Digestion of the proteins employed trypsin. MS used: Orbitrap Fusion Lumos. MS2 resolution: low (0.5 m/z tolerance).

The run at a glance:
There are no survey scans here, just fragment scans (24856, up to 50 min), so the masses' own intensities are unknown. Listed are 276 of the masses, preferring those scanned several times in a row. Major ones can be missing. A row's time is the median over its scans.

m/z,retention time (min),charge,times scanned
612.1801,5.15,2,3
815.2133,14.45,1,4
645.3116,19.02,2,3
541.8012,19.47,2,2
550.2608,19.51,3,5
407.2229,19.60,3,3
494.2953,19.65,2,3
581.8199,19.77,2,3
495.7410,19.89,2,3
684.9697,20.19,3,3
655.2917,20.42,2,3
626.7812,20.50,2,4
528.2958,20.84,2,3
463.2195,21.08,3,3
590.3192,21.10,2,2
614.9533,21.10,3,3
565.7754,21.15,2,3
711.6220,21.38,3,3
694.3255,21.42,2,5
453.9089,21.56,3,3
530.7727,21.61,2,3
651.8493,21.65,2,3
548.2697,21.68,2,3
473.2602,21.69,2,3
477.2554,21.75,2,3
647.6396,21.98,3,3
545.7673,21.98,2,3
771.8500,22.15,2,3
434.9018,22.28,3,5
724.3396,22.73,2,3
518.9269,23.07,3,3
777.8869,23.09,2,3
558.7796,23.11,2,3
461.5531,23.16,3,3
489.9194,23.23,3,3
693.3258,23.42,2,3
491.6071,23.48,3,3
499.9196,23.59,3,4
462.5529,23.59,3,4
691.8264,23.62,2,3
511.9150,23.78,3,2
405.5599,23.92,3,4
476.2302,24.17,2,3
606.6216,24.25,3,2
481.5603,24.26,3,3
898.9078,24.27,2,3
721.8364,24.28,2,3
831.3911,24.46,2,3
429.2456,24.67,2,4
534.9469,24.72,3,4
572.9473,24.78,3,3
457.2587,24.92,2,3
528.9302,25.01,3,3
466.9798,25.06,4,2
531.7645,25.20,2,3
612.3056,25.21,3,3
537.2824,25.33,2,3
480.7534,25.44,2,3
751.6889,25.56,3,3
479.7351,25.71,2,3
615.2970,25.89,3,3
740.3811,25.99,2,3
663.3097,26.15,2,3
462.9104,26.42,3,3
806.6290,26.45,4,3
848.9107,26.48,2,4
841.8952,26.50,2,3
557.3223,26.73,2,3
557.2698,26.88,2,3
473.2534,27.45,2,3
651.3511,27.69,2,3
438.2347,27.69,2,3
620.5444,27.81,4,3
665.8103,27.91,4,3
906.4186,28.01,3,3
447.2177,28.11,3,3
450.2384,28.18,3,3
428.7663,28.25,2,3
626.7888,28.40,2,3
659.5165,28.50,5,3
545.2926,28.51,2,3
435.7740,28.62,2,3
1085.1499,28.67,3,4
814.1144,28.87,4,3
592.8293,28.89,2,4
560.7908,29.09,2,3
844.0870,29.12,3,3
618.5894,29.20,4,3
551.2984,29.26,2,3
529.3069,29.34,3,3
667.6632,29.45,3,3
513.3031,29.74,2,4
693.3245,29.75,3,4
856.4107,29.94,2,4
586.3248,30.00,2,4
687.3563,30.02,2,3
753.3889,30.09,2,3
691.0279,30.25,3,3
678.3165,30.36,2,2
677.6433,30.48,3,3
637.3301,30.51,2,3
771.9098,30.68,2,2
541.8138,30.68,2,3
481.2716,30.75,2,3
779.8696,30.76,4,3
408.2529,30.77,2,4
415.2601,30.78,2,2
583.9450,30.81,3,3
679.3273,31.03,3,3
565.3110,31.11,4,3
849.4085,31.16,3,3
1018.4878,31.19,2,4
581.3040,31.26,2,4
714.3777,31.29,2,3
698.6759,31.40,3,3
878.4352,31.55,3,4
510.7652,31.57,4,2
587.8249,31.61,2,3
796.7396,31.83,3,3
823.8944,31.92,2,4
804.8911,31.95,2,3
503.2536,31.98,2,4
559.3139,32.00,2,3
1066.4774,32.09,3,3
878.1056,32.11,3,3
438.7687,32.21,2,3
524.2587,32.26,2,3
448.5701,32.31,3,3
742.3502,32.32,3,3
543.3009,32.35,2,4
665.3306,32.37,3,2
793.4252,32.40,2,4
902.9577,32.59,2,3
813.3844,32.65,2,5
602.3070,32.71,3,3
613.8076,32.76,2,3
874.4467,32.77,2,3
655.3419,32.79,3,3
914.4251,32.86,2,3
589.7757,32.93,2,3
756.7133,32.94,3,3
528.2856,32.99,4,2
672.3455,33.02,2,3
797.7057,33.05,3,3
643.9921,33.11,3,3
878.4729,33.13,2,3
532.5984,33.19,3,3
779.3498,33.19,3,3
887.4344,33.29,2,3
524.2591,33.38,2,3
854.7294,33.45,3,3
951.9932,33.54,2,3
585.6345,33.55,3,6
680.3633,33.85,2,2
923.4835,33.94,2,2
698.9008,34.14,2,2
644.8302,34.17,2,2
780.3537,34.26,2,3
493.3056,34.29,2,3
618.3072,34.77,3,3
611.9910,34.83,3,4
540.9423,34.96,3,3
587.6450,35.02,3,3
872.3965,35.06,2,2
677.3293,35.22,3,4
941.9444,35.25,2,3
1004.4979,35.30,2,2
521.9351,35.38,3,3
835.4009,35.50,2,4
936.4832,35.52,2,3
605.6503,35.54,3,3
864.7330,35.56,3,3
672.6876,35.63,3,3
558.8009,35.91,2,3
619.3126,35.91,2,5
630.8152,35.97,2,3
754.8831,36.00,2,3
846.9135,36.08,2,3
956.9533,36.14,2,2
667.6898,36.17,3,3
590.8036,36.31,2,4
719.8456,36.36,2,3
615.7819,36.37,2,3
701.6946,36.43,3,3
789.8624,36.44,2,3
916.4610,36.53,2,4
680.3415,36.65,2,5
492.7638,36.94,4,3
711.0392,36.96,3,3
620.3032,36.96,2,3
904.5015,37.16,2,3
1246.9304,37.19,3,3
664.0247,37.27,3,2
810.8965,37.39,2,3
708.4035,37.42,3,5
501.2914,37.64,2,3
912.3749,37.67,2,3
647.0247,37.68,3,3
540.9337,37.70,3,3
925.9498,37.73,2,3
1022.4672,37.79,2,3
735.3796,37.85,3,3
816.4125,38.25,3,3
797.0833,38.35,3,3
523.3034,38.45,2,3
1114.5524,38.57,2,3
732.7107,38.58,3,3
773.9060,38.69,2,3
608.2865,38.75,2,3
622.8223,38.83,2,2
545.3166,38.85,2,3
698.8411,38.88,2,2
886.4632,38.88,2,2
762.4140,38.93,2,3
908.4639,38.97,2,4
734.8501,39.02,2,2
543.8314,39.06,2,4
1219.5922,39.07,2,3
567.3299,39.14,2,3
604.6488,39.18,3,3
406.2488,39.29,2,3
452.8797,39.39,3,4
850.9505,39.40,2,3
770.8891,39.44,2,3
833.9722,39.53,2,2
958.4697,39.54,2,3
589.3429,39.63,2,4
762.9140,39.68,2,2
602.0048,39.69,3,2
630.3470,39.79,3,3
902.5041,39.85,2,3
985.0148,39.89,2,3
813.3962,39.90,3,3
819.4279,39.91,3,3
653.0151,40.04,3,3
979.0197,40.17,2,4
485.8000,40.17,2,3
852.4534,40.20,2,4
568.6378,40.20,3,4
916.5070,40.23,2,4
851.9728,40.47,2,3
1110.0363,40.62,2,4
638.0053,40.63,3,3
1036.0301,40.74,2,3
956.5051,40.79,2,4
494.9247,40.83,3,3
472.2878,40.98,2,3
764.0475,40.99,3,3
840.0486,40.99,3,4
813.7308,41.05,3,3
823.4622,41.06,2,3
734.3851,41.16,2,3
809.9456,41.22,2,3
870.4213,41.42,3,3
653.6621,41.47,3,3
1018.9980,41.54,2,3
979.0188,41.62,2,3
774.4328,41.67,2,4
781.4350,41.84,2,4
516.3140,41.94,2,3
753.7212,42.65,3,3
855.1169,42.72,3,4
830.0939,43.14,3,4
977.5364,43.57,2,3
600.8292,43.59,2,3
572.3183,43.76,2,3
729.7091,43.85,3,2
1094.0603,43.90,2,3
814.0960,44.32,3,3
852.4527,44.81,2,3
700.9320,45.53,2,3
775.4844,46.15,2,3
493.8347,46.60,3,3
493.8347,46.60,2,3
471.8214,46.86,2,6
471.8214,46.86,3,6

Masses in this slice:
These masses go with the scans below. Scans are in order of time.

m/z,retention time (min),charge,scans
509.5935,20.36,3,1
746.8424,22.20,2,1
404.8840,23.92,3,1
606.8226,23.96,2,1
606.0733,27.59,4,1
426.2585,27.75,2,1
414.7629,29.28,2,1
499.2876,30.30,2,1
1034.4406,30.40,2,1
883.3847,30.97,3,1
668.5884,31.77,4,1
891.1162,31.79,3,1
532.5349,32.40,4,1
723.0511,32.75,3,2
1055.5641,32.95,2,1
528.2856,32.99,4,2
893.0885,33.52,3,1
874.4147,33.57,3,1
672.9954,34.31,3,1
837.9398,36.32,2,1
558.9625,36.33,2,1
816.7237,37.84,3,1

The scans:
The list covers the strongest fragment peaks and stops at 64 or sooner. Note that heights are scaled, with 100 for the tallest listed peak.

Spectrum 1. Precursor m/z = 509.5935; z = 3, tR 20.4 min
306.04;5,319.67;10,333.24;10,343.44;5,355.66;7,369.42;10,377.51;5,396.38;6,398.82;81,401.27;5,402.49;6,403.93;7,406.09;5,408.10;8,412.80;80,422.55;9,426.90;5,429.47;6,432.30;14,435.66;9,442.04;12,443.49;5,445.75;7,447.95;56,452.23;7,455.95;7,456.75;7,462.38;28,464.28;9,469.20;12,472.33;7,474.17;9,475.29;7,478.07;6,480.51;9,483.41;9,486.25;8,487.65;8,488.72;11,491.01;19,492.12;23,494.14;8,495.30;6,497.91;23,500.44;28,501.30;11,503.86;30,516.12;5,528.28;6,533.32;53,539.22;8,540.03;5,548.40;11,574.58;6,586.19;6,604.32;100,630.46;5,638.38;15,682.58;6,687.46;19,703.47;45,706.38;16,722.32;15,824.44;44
Fragment annotation: 333.24: y3 +TGR, 432.30: y4 +V, 533.32: y5 +T, 604.32: y6 +A, 703.47: y7 +V, 447.95: y13³⁺, 472.33: b4, 630.46: b6 +GT, 687.46: b7 +G, 824.44: b8 +H, 412.80: b8²⁺, 462.38: b9²⁺ +V, 497.91: b10²⁺ +A, 548.40: b11²⁺ +T, 503.86: p-H2O³⁺
Interpretation: ADERGTGHVATVTGR 0.98

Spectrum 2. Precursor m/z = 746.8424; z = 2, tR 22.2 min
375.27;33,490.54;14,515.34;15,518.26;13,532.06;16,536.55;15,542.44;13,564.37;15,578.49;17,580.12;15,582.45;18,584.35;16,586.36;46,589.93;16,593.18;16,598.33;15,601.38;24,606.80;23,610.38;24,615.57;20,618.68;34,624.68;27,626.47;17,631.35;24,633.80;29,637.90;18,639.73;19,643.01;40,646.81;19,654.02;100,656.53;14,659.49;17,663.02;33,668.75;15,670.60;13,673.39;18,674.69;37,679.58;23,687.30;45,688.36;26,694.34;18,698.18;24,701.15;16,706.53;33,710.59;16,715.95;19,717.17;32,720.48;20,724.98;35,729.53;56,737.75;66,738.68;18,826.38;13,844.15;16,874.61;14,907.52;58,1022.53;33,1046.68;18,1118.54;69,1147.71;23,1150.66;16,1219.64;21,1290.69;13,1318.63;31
Fragment annotation: none
Interpretation: unidentified

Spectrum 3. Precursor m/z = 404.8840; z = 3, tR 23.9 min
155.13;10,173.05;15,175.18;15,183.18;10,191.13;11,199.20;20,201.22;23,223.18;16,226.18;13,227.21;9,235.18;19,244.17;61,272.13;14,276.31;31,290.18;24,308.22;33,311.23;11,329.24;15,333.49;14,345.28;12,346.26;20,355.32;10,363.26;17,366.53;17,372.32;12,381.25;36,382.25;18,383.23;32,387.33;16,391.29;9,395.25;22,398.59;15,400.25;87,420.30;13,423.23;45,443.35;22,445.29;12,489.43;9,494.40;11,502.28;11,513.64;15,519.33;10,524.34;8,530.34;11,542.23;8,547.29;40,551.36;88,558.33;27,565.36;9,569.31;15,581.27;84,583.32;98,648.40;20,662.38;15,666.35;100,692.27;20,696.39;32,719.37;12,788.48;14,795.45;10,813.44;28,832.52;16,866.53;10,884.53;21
Fragment annotation: 244.17: y2 +PK, 381.25: y3 +H, 191.13: y3²⁺, 494.40: y4 +L, 551.36: y5 +G, 276.31: y5²⁺, 666.35: y6 +D, 813.44: y7 +F, 884.53: y8 +A, 329.24: b3 +KAE, 400.25: b4 +A, 547.29: b5 +F, 662.38: b6 +D, 719.37: b7 +G, 832.52: b8 +L, 226.18: y2-H2O, 363.26: y3-H2O, 183.18: b2-NH3, 311.23: b3-H2O, 383.23: b4-NH3
Interpretation: KAEAFDGLHPK 0.99

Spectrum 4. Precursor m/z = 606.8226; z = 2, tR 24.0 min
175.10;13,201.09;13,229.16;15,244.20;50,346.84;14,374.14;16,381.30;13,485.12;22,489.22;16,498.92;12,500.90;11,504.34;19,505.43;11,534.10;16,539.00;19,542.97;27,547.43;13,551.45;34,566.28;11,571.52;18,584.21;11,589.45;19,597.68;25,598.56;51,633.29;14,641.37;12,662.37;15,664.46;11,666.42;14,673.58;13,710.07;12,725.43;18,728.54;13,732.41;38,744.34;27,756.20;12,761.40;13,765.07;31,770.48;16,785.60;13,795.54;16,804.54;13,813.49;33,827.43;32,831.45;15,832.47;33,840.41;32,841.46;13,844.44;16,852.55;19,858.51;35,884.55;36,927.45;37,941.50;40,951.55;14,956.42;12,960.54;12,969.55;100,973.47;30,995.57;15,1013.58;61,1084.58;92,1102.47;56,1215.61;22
The same neutral mass as scan 3, at another charge and at about the same time. Recurring here: that scan's b6, b8, y2, y3, y5, y6, y7 and y8.
Fragment annotation: 244.20: y2 +PK, 381.30: y3 +H, 551.45: y5 +GL, 666.42: y6 +D, 813.49: y7 +F, 884.55: y8 +A, 1013.58: y9 +E, 1084.58: y10 +A, 542.97: y10²⁺, 547.43: b5, 662.37: b6 +D, 832.47: b8 +GL, 969.55: b9 +H, 995.57: y9-H2O, 951.55: b9-H2O
Interpretation: KAEAFDGLHPK 0.99

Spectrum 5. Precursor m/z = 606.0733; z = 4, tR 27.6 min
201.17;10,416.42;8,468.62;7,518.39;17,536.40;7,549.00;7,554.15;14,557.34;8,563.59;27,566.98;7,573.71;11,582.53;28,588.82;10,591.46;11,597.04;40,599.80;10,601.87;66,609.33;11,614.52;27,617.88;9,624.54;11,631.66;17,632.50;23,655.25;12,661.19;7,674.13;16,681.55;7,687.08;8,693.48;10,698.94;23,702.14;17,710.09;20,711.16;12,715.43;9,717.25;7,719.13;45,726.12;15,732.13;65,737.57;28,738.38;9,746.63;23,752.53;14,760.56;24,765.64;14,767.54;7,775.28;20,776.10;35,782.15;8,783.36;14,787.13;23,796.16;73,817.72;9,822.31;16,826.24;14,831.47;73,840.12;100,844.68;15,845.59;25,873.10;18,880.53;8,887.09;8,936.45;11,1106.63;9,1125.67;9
Fragment annotation: 518.39: y4, 631.66: y5 +L, 760.56: y6 +E, 416.42: y7²⁺ +A, 715.43: y13²⁺, 698.94: y18³⁺, 732.13: y19³⁺ +V, 746.63: b13²⁺, 796.16: b14²⁺ +V, 702.14: b12-H2O²⁺, 737.57: b13-H2O²⁺, 787.13: b14-H2O²⁺, 887.09: b16-H2O²⁺, 201.17: a2, 614.52: y11²⁺ or y5-NH3, 831.47: y7 or b15²⁺, 601.87: p-H2O⁴⁺
Interpretation: EVVEERLHTTPEAVAELNTRK 0.99

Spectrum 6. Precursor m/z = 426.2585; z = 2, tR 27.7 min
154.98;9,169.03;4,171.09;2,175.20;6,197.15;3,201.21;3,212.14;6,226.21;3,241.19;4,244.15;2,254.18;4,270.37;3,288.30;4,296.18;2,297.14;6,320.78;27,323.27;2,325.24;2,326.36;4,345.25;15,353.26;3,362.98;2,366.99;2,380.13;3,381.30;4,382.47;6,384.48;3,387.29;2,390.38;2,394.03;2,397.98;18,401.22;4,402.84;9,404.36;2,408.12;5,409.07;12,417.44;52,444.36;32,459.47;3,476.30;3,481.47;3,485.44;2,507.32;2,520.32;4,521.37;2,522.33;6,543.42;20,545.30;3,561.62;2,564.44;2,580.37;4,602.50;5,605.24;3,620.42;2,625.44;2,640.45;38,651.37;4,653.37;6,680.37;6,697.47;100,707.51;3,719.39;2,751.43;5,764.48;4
Fragment annotation: 175.20: y1 +R, 288.30: y2 +L, 345.25: y3 +G, 444.36: y4 +V, 543.42: y5 +V, 640.45: y6 +P, 320.78: y6²⁺, 697.47: y7 +G, 397.98: y8²⁺ +P, 154.98: b2 +GP, 212.14: b3 +G, 507.32: b6 +PVV, 564.44: b7 +G, 417.44: p-H2O²⁺
Interpretation: GPGPVVGLR 0.99

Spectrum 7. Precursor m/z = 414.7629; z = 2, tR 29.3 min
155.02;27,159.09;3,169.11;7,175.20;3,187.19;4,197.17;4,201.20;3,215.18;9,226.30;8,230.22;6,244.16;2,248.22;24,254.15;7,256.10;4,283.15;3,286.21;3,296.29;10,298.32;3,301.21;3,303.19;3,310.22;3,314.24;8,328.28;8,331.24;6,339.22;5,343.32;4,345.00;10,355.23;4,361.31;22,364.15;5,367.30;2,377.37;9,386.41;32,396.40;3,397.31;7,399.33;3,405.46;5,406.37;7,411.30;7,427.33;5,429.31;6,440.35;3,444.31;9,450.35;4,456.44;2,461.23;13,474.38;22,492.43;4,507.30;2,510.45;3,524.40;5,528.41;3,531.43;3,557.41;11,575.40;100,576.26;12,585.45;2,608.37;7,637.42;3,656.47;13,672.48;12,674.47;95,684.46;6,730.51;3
Fragment annotation: 248.22: y2 +TK, 361.31: y3 +L, 474.38: y4 +L, 575.40: y5 +T, 674.47: y6 +V, 386.41: y7²⁺ +P, 155.02: b2 +GP, 254.15: b3 +V, 355.23: b4 +T, 230.22: y2-H2O, 557.41: y5-H2O, 656.47: y6-H2O, 377.37: y7-H2O²⁺, 450.35: b5-H2O, 226.30: a3, 440.35: a5, 576.26: y5 M+1
Interpretation: GPVTLLTK 0.99

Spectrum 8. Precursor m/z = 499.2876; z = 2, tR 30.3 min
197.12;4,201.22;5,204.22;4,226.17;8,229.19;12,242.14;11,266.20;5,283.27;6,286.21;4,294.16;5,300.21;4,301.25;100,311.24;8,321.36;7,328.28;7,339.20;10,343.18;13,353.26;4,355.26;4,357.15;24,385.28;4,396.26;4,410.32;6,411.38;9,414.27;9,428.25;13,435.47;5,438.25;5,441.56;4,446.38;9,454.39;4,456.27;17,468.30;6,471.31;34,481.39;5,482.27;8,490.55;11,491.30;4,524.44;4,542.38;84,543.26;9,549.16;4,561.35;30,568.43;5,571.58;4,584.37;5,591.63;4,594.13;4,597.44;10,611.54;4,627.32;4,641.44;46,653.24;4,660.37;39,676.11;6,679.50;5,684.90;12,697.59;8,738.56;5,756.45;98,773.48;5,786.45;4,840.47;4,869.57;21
Fragment annotation: 204.22: y2 +GK, 301.25: y3 +P, 414.27: y4 +L, 471.31: y5 +G, 542.38: y6 +A, 641.44: y7 +V, 756.45: y8 +D, 869.57: y9 +L, 242.14: b3 +GAL, 357.15: b4 +D, 456.27: b5 +V, 584.37: b7 +AG, 283.27: y3-H2O, 396.26: y4-H2O, 454.39: y5-NH3, 339.20: b4-H2O, 438.25: b5-H2O, 428.25: a5, 490.55: p-H2O²⁺, 543.26: y6 M+1
Interpretation: GALDVAGLPGK 0.99

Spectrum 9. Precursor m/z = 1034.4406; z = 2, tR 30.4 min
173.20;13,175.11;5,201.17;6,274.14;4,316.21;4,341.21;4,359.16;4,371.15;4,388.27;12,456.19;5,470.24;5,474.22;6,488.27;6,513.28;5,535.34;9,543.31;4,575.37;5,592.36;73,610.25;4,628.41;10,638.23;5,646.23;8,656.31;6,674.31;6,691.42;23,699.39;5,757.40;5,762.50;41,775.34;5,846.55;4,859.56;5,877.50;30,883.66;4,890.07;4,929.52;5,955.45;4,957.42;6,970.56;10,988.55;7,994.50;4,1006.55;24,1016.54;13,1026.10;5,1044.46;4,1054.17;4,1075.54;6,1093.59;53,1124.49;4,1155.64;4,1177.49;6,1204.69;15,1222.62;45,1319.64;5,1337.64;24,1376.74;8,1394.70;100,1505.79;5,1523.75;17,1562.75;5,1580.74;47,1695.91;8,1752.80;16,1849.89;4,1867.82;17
Fragment annotation: 175.11: y1 +R, 274.14: y2 +V, 388.27: y3 +N, 535.34: y4 +F, 592.36: y5 +G, 691.42: y6 +V, 762.50: y7 +A, 877.50: y8 +D, 1006.55: y9 +E, 1093.59: y10 +S, 1222.62: y11 +E, 1337.64: y12 +D, 1394.70: y13 +G, 1523.75: y14 +E, 1580.74: y15 +G, 1695.91: y16 +D, 1752.80: y17 +G, 1867.82: y18 +D, 201.17: b2 +SI, 316.21: b3 +D, 488.27: b5 +GD, 674.31: b7 +GE, 846.55: b9 +GD, 575.37: y5-NH3, 859.56: y8-H2O, 988.55: y9-H2O, 1075.54: y10-H2O, 1204.69: y11-H2O, 1319.64: y12-H2O, 1376.74: y13-H2O, 1562.75: y15-H2O, 1849.89: y18-H2O, 470.24: b5-H2O, 656.31: b7-H2O, 957.42: b10-H2O, 1044.46: b11-H2O, 173.20: a2, 646.23: a7
Interpretation: SIDGDGEGDESEDAVGFNVR 0.99

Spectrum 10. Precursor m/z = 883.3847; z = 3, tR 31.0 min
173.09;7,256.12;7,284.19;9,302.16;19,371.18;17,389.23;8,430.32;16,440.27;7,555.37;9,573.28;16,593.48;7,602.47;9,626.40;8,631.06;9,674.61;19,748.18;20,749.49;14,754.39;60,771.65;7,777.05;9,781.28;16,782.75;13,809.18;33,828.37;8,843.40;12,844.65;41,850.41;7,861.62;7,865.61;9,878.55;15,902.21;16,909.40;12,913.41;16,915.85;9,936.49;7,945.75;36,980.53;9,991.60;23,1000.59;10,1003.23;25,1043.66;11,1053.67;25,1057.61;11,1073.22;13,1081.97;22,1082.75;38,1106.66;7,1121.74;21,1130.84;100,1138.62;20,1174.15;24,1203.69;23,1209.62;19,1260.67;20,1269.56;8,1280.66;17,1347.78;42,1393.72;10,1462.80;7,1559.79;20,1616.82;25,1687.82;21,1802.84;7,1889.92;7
Fragment annotation: 430.32: y3 +PWK, 593.48: y4 +Y, 749.49: y5 +R, 878.55: y6 +E, 991.60: y7 +I, 1106.66: y8 +D, 1203.69: y9 +P, 602.47: y9²⁺, 1260.67: y10 +G, 1347.78: y11 +S, 674.61: y11²⁺, 1462.80: y12 +D, 1559.79: y13 +P, 1616.82: y14 +G, 809.18: y14²⁺, 1687.82: y15 +A, 844.65: y15²⁺, 1802.84: y16 +D, 902.21: y16²⁺, 1889.92: y17 +S, 945.75: y17²⁺, 1003.23: y18²⁺ +D, 1053.67: y19²⁺ +T, 1081.97: y20²⁺ +G, 1130.84: y21²⁺ +P, 754.39: y21³⁺, 1174.15: y22²⁺ +S, 173.09: b2 +DG, 302.16: b3 +E, 389.23: b4 +S, 861.62: y6-NH3, 936.49: y17-H2O²⁺, 1073.22: y20-H2O²⁺, 1121.74: y21-H2O²⁺, 284.19: b3-H2O, 371.18: b4-H2O, 626.40: b7-H2O, 828.37: b9-H2O, 631.06: y10²⁺ or y17³⁺
Interpretation: DGESPGTDSDAGPDSGPDIERYPWK 0.99

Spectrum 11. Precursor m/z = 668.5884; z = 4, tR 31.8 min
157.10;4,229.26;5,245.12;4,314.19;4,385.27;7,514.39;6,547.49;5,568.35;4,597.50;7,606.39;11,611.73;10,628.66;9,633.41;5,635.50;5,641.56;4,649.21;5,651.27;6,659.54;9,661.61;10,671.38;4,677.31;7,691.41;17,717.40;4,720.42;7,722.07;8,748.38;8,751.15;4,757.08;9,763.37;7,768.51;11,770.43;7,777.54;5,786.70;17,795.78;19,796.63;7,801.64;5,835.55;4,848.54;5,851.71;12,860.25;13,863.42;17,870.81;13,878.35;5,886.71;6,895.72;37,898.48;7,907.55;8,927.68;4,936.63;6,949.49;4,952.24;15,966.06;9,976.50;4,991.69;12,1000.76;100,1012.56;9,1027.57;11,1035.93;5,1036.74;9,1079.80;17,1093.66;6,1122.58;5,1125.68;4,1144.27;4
Fragment annotation: 907.55: y8, 611.73: y11²⁺ +DSI, 860.25: y16²⁺, 895.72: y17²⁺ +A, 952.24: y18²⁺ +L, 1000.76: y19²⁺ +P, 691.41: y20³⁺ +A, 1079.80: y21²⁺ +S, 1144.27: y22²⁺ +E, 157.10: b2 +GV, 385.27: b4 +LD, 514.39: b5 +E, 991.69: y19-H2O²⁺, 795.78: y15²⁺ or y23-H2O³⁺
Interpretation: GVLDESAPLAQGSHSDSILYRVDGGK 0.90

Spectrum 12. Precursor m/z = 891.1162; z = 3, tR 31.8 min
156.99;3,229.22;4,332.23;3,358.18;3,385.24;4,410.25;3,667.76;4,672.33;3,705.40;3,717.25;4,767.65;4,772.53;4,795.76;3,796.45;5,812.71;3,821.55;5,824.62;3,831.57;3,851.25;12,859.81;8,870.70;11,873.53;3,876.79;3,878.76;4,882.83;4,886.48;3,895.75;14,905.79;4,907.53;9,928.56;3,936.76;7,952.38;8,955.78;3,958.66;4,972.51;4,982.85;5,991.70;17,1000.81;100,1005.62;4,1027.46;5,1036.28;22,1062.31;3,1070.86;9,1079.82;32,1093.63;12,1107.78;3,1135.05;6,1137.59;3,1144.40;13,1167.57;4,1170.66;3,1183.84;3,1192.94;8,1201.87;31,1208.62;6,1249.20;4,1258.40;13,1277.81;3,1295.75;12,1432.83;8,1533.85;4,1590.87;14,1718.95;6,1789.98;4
Same neutral mass as scan 11, in a different charge state and at about the same time. Shared peaks include scan 11's b4, y8, y16²⁺, y17²⁺, y18²⁺, y19²⁺, y21²⁺ and y22²⁺.
Fragment annotation: 907.53: y8, 1107.78: y10 +SI, 1533.85: y14, 767.65: y14²⁺, 1590.87: y15 +G, 1718.95: y16 +Q, 859.81: y16²⁺, 1789.98: y17 +A, 895.75: y17²⁺, 952.38: y18²⁺ +L, 1000.81: y19²⁺ +P, 1036.28: y20²⁺ +A, 1079.82: y21²⁺ +S, 1144.40: y22²⁺ +E, 1201.87: y23²⁺ +D, 1258.40: y24²⁺ +L, 156.99: b2 +GV, 385.24: b4 +LD, 672.33: b7 +ESA, 358.18: y4-H2O, 851.25: y16-H2O²⁺, 886.48: y17-H2O²⁺, 991.70: y19-H2O²⁺, 1070.86: y21-H2O²⁺, 1249.20: y24-H2O²⁺, 1208.62: b13-NH3
Interpretation: GVLDESAPLAQGSHSDSILYRVDGGK 0.99

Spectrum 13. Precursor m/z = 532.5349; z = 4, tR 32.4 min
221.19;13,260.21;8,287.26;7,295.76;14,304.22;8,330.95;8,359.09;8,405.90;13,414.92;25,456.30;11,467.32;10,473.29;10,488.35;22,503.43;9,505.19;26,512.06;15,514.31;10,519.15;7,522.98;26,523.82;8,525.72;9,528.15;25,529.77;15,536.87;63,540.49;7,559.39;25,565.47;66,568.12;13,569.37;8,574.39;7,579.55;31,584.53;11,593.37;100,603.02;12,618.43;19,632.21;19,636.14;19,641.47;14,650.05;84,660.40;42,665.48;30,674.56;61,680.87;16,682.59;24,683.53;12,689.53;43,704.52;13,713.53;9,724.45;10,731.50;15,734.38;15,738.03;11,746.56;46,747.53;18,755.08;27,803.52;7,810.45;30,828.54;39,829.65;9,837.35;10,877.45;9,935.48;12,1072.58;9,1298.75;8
Fragment annotation: 260.21: y2 +LK, 488.35: y4 +DI, 559.39: y5 +A, 660.40: y6 +T, 330.95: y6²⁺, 731.50: y7 +A, 828.54: y8 +P, 414.92: y8²⁺, 704.52: y13²⁺, 755.08: y14²⁺ +T, 579.55: y16³⁺ +NI, 505.19: b4, 935.48: b8, 1072.58: b9 +H, 536.87: b9²⁺, 593.37: b10²⁺ +I, 1298.75: b11 +I, 650.05: b11²⁺, 877.45: b16²⁺, 713.53: y7-H2O, 584.53: b10-H2O²⁺, 689.53: b12-H2O²⁺, 829.65: y8 M+1
Interpretation: M(+15.99)KDNITTDHIIPATADILK at M+1 0.99

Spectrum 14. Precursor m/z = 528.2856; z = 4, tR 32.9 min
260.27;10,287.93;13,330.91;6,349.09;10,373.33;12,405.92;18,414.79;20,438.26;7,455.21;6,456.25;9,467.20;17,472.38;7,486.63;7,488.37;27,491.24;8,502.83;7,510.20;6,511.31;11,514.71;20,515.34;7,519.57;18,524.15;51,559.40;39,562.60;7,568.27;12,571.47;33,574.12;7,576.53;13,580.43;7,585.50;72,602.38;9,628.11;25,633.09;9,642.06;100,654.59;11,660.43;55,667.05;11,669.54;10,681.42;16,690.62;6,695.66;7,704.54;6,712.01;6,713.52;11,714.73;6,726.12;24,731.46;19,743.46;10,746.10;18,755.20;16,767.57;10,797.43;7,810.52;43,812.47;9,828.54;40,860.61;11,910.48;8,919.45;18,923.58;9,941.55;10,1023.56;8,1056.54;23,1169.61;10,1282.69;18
Fragment annotation: 260.27: y2 +LK, 373.33: y3 +I, 488.37: y4 +D, 559.40: y5 +A, 660.43: y6 +T, 330.91: y6²⁺, 731.46: y7 +A, 828.54: y8 +P, 414.79: y8²⁺, 941.55: y9 +I, 704.54: y13²⁺, 755.20: y14²⁺ +T, 602.38: b5, 919.45: b8 +TTD, 1056.54: b9 +H, 1169.61: b10 +I, 585.50: b10²⁺, 1282.69: b11 +I, 642.06: b11²⁺, 690.62: b12²⁺ +P, 726.12: b13²⁺ +A, 713.52: y7-H2O, 810.52: y8-H2O, 923.58: y9-H2O, 695.66: y13-H2O²⁺, 746.10: y14-H2O²⁺, 576.53: b10-H2O²⁺, 633.09: b11-H2O²⁺, 681.42: b12-H2O²⁺, 767.57: b14-H2O²⁺, 860.61: b16-H2O²⁺, 524.15: p-H2O⁴⁺
Interpretation: MKDNITTDHIIPATADILK 0.99

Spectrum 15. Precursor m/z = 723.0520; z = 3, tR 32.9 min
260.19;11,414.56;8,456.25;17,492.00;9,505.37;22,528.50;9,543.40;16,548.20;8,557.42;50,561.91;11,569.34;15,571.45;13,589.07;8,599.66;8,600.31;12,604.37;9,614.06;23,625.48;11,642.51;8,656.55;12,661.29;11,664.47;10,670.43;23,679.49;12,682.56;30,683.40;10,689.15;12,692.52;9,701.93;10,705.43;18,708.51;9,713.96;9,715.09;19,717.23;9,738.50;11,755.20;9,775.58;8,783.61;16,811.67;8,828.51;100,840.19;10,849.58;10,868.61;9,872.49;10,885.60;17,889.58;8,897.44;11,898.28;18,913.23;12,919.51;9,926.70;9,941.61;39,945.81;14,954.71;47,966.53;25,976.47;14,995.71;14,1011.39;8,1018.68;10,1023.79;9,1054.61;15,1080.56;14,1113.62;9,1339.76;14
Fragment annotation: 828.51: y8, 414.56: y8²⁺, 941.61: y9 +I, 1054.61: y10 +I, 682.56: y12²⁺ +DH(+57.02), 783.61: y14²⁺ +TT, 840.19: y15²⁺ +I, 1018.68: y18²⁺ +KDN, 919.51: b8, 1113.62: b9 +H(+57.02), 557.42: b9²⁺, 614.06: b10²⁺ +I, 1339.76: b11 +I, 670.43: b11²⁺, 898.28: b16²⁺, 1011.39: b18²⁺ +IL, 642.51: y6-H2O, 811.67: y8-NH3, 260.19: y2 or b2, 954.71: y17²⁺ or b17²⁺, 717.23: p-H2O³⁺
Interpretation: MKDNITTDH(+57.02)IIPATADILK 0.30 or MKDNITTD(+57.02)HIIPATADILK 0.30 or MKD(+57.02)NITTDHIIPATADILK 0.10
Localization is not certain.

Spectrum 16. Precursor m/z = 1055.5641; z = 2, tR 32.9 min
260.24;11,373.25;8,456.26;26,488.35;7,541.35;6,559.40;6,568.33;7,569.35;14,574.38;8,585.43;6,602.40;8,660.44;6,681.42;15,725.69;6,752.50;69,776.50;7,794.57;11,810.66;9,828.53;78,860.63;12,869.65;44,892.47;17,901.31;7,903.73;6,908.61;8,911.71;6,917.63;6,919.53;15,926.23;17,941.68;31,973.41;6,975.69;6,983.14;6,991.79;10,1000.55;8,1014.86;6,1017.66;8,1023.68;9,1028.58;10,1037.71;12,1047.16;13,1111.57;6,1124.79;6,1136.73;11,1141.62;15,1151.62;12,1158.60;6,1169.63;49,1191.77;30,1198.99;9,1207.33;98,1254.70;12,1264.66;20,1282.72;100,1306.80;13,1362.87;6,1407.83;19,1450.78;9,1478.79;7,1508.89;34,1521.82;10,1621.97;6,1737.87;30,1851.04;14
Same neutral mass as scan 14, in a different charge state and at about the same time. Recurring here: that scan's b10, b11, y3, y4, y5, y6, y8 and y9.
Fragment annotation: 373.25: y3 +ILK, 488.35: y4 +D, 559.40: y5 +A, 660.44: y6 +T, 828.53: y8 +PA, 941.68: y9 +I, 1191.77: y11 +HI, 1306.80: y12 +D, 1407.83: y13 +T, 1508.89: y14 +T, 1621.97: y15 +I, 602.40: b5, 919.53: b8 +TTD, 1169.63: b10 +HI, 1282.72: b11 +I, 1450.78: b13 +PA, 1737.87: b16 +TAD, 869.65: b16²⁺, 541.35: y5-H2O, 1037.71: y10-NH3, 585.43: b5-NH3, 1151.62: b10-H2O, 1264.66: b11-H2O, 1362.87: b12-NH3, 574.38: a5, 776.50: a7, 1028.58: a9, 1141.62: a10, 1254.70: a11, 260.24: b2 or y2, 926.23: y17²⁺ or b17²⁺, 1851.04: y17 or b17
Interpretation: MKDNITTDHIIPATADILK 0.99

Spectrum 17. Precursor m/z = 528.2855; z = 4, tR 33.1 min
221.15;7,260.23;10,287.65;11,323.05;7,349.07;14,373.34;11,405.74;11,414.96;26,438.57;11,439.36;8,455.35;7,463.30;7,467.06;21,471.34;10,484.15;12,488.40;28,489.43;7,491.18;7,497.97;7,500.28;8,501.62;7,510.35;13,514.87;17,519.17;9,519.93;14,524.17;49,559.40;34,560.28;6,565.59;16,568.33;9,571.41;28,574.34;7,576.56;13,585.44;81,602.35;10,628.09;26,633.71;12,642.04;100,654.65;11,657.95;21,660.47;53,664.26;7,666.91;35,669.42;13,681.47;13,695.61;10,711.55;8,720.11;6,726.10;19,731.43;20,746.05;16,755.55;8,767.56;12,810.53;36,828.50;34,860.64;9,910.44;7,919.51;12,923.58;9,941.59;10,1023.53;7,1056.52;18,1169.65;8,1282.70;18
The same precursor as scan 14 and at about the same time. Recurring here: scan 14's y3, y4, y5, y6, y7, y8, y8²⁺ and y9.
Fragment annotation: 373.34: y3 +ILK, 488.40: y4 +D, 559.40: y5 +A, 660.47: y6 +T, 731.43: y7 +A, 828.50: y8 +P, 414.96: y8²⁺, 941.59: y9 +I, 602.35: b5, 919.51: b8 +TTD, 1056.52: b9 +H, 1169.65: b10 +I, 585.44: b10²⁺, 1282.70: b11 +I, 642.04: b11²⁺, 726.10: b13²⁺ +PA, 810.53: y8-H2O, 923.58: y9-H2O, 695.61: y13-H2O²⁺, 746.05: y14-H2O²⁺, 519.93: b9-H2O²⁺, 576.56: b10-H2O²⁺, 681.47: b12-H2O²⁺, 767.56: b14-H2O²⁺, 860.64: b16-H2O²⁺, 260.23: y2 or b2, 524.17: p-H2O⁴⁺, 489.43: y4 M+1, 560.28: y5 M+1
Interpretation: MKDNITTDHIIPATADILK 0.99

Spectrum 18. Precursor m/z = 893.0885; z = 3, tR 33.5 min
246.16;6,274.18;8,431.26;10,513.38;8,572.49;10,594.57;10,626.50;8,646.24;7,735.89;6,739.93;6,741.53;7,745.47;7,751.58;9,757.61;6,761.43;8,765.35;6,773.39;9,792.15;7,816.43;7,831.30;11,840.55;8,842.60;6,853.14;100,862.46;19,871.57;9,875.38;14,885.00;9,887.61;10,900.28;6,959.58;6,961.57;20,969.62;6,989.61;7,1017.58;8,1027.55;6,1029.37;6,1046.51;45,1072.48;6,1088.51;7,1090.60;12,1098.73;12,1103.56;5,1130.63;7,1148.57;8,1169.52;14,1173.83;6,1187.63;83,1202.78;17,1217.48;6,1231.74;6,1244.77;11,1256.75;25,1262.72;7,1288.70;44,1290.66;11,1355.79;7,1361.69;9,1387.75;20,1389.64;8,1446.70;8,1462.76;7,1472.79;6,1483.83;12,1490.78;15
Fragment annotation: 761.43: y6, 862.46: y7 +T, 961.57: y8 +V, 1090.60: y9 +E, 1187.63: y10 +P, 594.57: y10²⁺, 1288.70: y11 +T, 1387.75: y12 +V, 816.43: y14²⁺ +PF, 1202.78: y22²⁺, 274.18: b2 +SW, 875.38: b8, 1046.51: b10 +GN, 572.49: b11²⁺ +P, 1290.66: b12 +F, 1389.64: b13 +V, 1490.78: b14 +T, 1472.79: b14-H2O, 1361.69: a13
Interpretation: SWAGSDRDGNPFVTPEVTDE(+57.02)TLAR 0.50 or SWAGSDRDGNPFVTPEVTD(+57.02)ETLAR 0.20
Localization is not certain.

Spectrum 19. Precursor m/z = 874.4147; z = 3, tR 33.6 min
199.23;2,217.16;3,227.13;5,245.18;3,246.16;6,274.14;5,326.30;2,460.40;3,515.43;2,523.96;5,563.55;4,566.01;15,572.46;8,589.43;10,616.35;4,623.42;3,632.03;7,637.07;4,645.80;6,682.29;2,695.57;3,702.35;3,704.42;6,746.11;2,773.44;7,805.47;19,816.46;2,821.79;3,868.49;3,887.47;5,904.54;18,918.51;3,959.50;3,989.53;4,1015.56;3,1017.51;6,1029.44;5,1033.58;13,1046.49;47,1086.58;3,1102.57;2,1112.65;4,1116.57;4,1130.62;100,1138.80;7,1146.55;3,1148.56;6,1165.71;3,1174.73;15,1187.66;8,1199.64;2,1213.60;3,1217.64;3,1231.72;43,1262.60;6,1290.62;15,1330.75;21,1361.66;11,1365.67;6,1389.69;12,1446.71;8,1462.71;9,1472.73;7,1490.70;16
Fragment annotation: 460.40: y4, 589.43: y5 +E, 704.42: y6 +D, 805.47: y7 +T, 904.54: y8 +V, 1033.58: y9 +E, 1130.62: y10 +P, 566.01: y10²⁺, 1231.72: y11 +T, 616.35: y11²⁺, 1330.75: y12 +V, 1138.80: y21²⁺, 274.14: b2 +SW, 1046.49: b10, 523.96: b10²⁺, 1290.62: b12 +PF, 645.80: b12²⁺, 1389.69: b13 +V, 695.57: b13²⁺, 1490.70: b14 +T, 746.11: b14²⁺, 887.47: y8-NH3, 1015.56: y9-H2O, 1112.65: y10-H2O, 1213.60: y11-H2O, 1029.44: b10-NH3, 1472.73: b14-H2O, 1361.66: a13, 1462.71: a14, 572.46: b11²⁺ or y5-NH3
Interpretation: SWAGSDRDGNPFVTPEVTDETLAR at M+1 0.98

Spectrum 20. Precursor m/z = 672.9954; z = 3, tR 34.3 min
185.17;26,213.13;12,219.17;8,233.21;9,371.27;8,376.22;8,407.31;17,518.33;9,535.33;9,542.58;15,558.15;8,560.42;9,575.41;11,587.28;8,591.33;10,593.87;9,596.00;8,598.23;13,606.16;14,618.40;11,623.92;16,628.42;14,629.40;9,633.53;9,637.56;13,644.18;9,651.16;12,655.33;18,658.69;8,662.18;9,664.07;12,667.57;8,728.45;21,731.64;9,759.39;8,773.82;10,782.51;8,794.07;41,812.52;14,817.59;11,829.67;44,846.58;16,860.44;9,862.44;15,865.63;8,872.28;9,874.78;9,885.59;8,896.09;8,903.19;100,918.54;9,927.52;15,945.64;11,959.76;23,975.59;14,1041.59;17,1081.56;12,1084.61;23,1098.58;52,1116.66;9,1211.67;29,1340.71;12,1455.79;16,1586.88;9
Fragment annotation: 407.31: y3 +PYK, 535.33: y4 +K, 812.52: y6 +YN, 927.52: y7 +D, 1041.59: y8 +N, 1098.58: y9 +G, 1211.67: y10 +L, 1340.71: y11 +E, 1455.79: y12 +D, 728.45: y12²⁺, 1586.88: y13 +M, 794.07: y13²⁺, 829.67: y14²⁺ +A, 903.19: y15²⁺ +F, 959.76: y16²⁺ +L, 213.13: b2 +VL, 518.33: y4-NH3, 1081.56: y9-NH3, 185.17: a2
Interpretation: VLFAMDELGNDYNKPYK 0.99

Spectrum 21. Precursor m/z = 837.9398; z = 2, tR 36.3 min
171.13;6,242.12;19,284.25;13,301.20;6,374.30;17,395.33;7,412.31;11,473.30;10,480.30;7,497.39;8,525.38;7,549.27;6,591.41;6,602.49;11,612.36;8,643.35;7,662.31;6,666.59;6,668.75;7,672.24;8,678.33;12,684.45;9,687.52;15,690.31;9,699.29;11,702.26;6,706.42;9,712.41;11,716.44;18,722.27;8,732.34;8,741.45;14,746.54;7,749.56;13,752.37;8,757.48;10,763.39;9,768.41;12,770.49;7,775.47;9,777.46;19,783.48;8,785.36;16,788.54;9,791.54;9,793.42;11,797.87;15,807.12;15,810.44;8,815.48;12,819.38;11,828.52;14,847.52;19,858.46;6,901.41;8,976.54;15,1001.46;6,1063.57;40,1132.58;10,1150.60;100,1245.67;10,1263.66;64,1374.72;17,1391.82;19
Fragment annotation: 374.30: y3 +VQK, 473.30: y4 +V, 602.49: y5 +E, 716.44: y6 +N, 847.52: y7 +M, 976.54: y8 +E, 1063.57: y9 +S, 1150.60: y10 +S, 1263.66: y11 +L, 1391.82: y12 +Q, 171.13: b2 +GL, 284.25: b3 +L, 412.31: b4 +Q, 525.38: b5 +L, 612.36: b6 +S, 828.52: b8 +SE, 1132.58: y10-H2O, 1245.67: y11-H2O, 1374.72: y12-NH3, 687.52: y12-H2O²⁺, 395.33: b4-NH3, 810.44: b8-H2O, 497.39: a5
Interpretation: GLLQLSSEMNEVVQK 0.99

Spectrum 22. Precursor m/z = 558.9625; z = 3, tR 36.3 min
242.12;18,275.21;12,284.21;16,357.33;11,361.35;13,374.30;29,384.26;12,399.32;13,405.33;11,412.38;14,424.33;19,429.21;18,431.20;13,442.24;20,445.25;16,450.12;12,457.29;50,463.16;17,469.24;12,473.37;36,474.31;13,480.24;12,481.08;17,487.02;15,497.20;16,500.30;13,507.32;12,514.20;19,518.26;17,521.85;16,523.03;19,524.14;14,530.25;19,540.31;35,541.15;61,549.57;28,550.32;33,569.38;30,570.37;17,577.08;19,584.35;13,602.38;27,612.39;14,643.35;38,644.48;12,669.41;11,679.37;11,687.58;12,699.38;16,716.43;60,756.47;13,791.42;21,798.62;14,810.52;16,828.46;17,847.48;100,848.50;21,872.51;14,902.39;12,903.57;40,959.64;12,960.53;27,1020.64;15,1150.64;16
The same neutral mass as scan 21, at another charge and at about the same time. Shared peaks include that scan's b6, b8, y3, y4, y5, y6, y7 and y10.
Fragment annotation: 275.21: y2 +QK, 374.30: y3 +V, 473.37: y4 +V, 602.38: y5 +E, 716.43: y6 +N, 847.48: y7 +M, 424.33: y7²⁺, 1150.64: y10 +SSE, 284.21: b3 +GLL, 412.38: b4 +Q, 612.39: b6 +LS, 828.46: b8 +SE, 507.32: b5-H2O, 810.52: b8-H2O, 384.26: a4, 699.38: b7 or y6-NH3, 474.31: y4 M+1, 848.50: y7 M+1
Interpretation: GLLQLSSEMNEVVQK 0.99

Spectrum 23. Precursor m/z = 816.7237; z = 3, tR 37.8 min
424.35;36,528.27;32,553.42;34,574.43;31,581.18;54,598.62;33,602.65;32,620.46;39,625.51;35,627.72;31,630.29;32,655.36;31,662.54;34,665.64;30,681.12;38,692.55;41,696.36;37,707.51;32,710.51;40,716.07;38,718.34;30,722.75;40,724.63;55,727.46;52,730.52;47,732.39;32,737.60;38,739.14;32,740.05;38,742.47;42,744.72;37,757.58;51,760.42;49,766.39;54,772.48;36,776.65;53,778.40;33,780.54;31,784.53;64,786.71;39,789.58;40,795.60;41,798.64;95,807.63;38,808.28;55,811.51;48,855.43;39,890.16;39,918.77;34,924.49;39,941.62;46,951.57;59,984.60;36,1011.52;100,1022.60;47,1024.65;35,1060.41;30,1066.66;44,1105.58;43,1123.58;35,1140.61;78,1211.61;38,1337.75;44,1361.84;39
Fragment annotation: 696.36: y5, 811.51: y6 +D, 924.49: y7 +I, 1011.52: y8 +S, 1140.61: y9 +E, 1211.61: y10 +A, 424.35: b4, 951.57: b9, 1022.60: b10 +A, 1123.58: b11 or y9-NH3
Interpretation: LPNVPSDLDATNAESIDDFTWK 0.99

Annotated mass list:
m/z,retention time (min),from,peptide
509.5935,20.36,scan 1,ADERGTGHVATVTGR
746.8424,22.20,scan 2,unknown
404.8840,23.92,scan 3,KAEAFDGLHPK
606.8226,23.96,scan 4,KAEAFDGLHPK
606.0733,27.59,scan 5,EVVEERLHTTPEAVAELNTRK
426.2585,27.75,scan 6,GPGPVVGLR
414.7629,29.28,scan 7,GPVTLLTK
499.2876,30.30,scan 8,GALDVAGLPGK
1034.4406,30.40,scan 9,SIDGDGEGDESEDAVGFNVR
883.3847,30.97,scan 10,DGESPGTDSDAGPDSGPDIERYPWK
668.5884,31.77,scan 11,GVLDESAPLAQGSHSDSILYRVDGGK
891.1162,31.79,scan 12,GVLDESAPLAQGSHSDSILYRVDGGK
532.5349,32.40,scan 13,M(+15.99)KDNITTDHIIPATADILK at M+1
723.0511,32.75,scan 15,MKDNITTDH(+57.02)IIPATADILK (only a guess)
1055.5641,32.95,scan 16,MKDNITTDHIIPATADILK
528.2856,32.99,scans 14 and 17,MKDNITTDHIIPATADILK
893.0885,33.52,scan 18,SWAGSDRDGNPFVTPEVTDE(+57.02)TLAR (uncertain)
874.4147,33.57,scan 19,SWAGSDRDGNPFVTPEVTDETLAR at M+1
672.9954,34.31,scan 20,VLFAMDELGNDYNKPYK
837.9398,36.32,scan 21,GLLQLSSEMNEVVQK
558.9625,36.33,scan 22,GLLQLSSEMNEVVQK
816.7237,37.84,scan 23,LPNVPSDLDATNAESIDDFTWK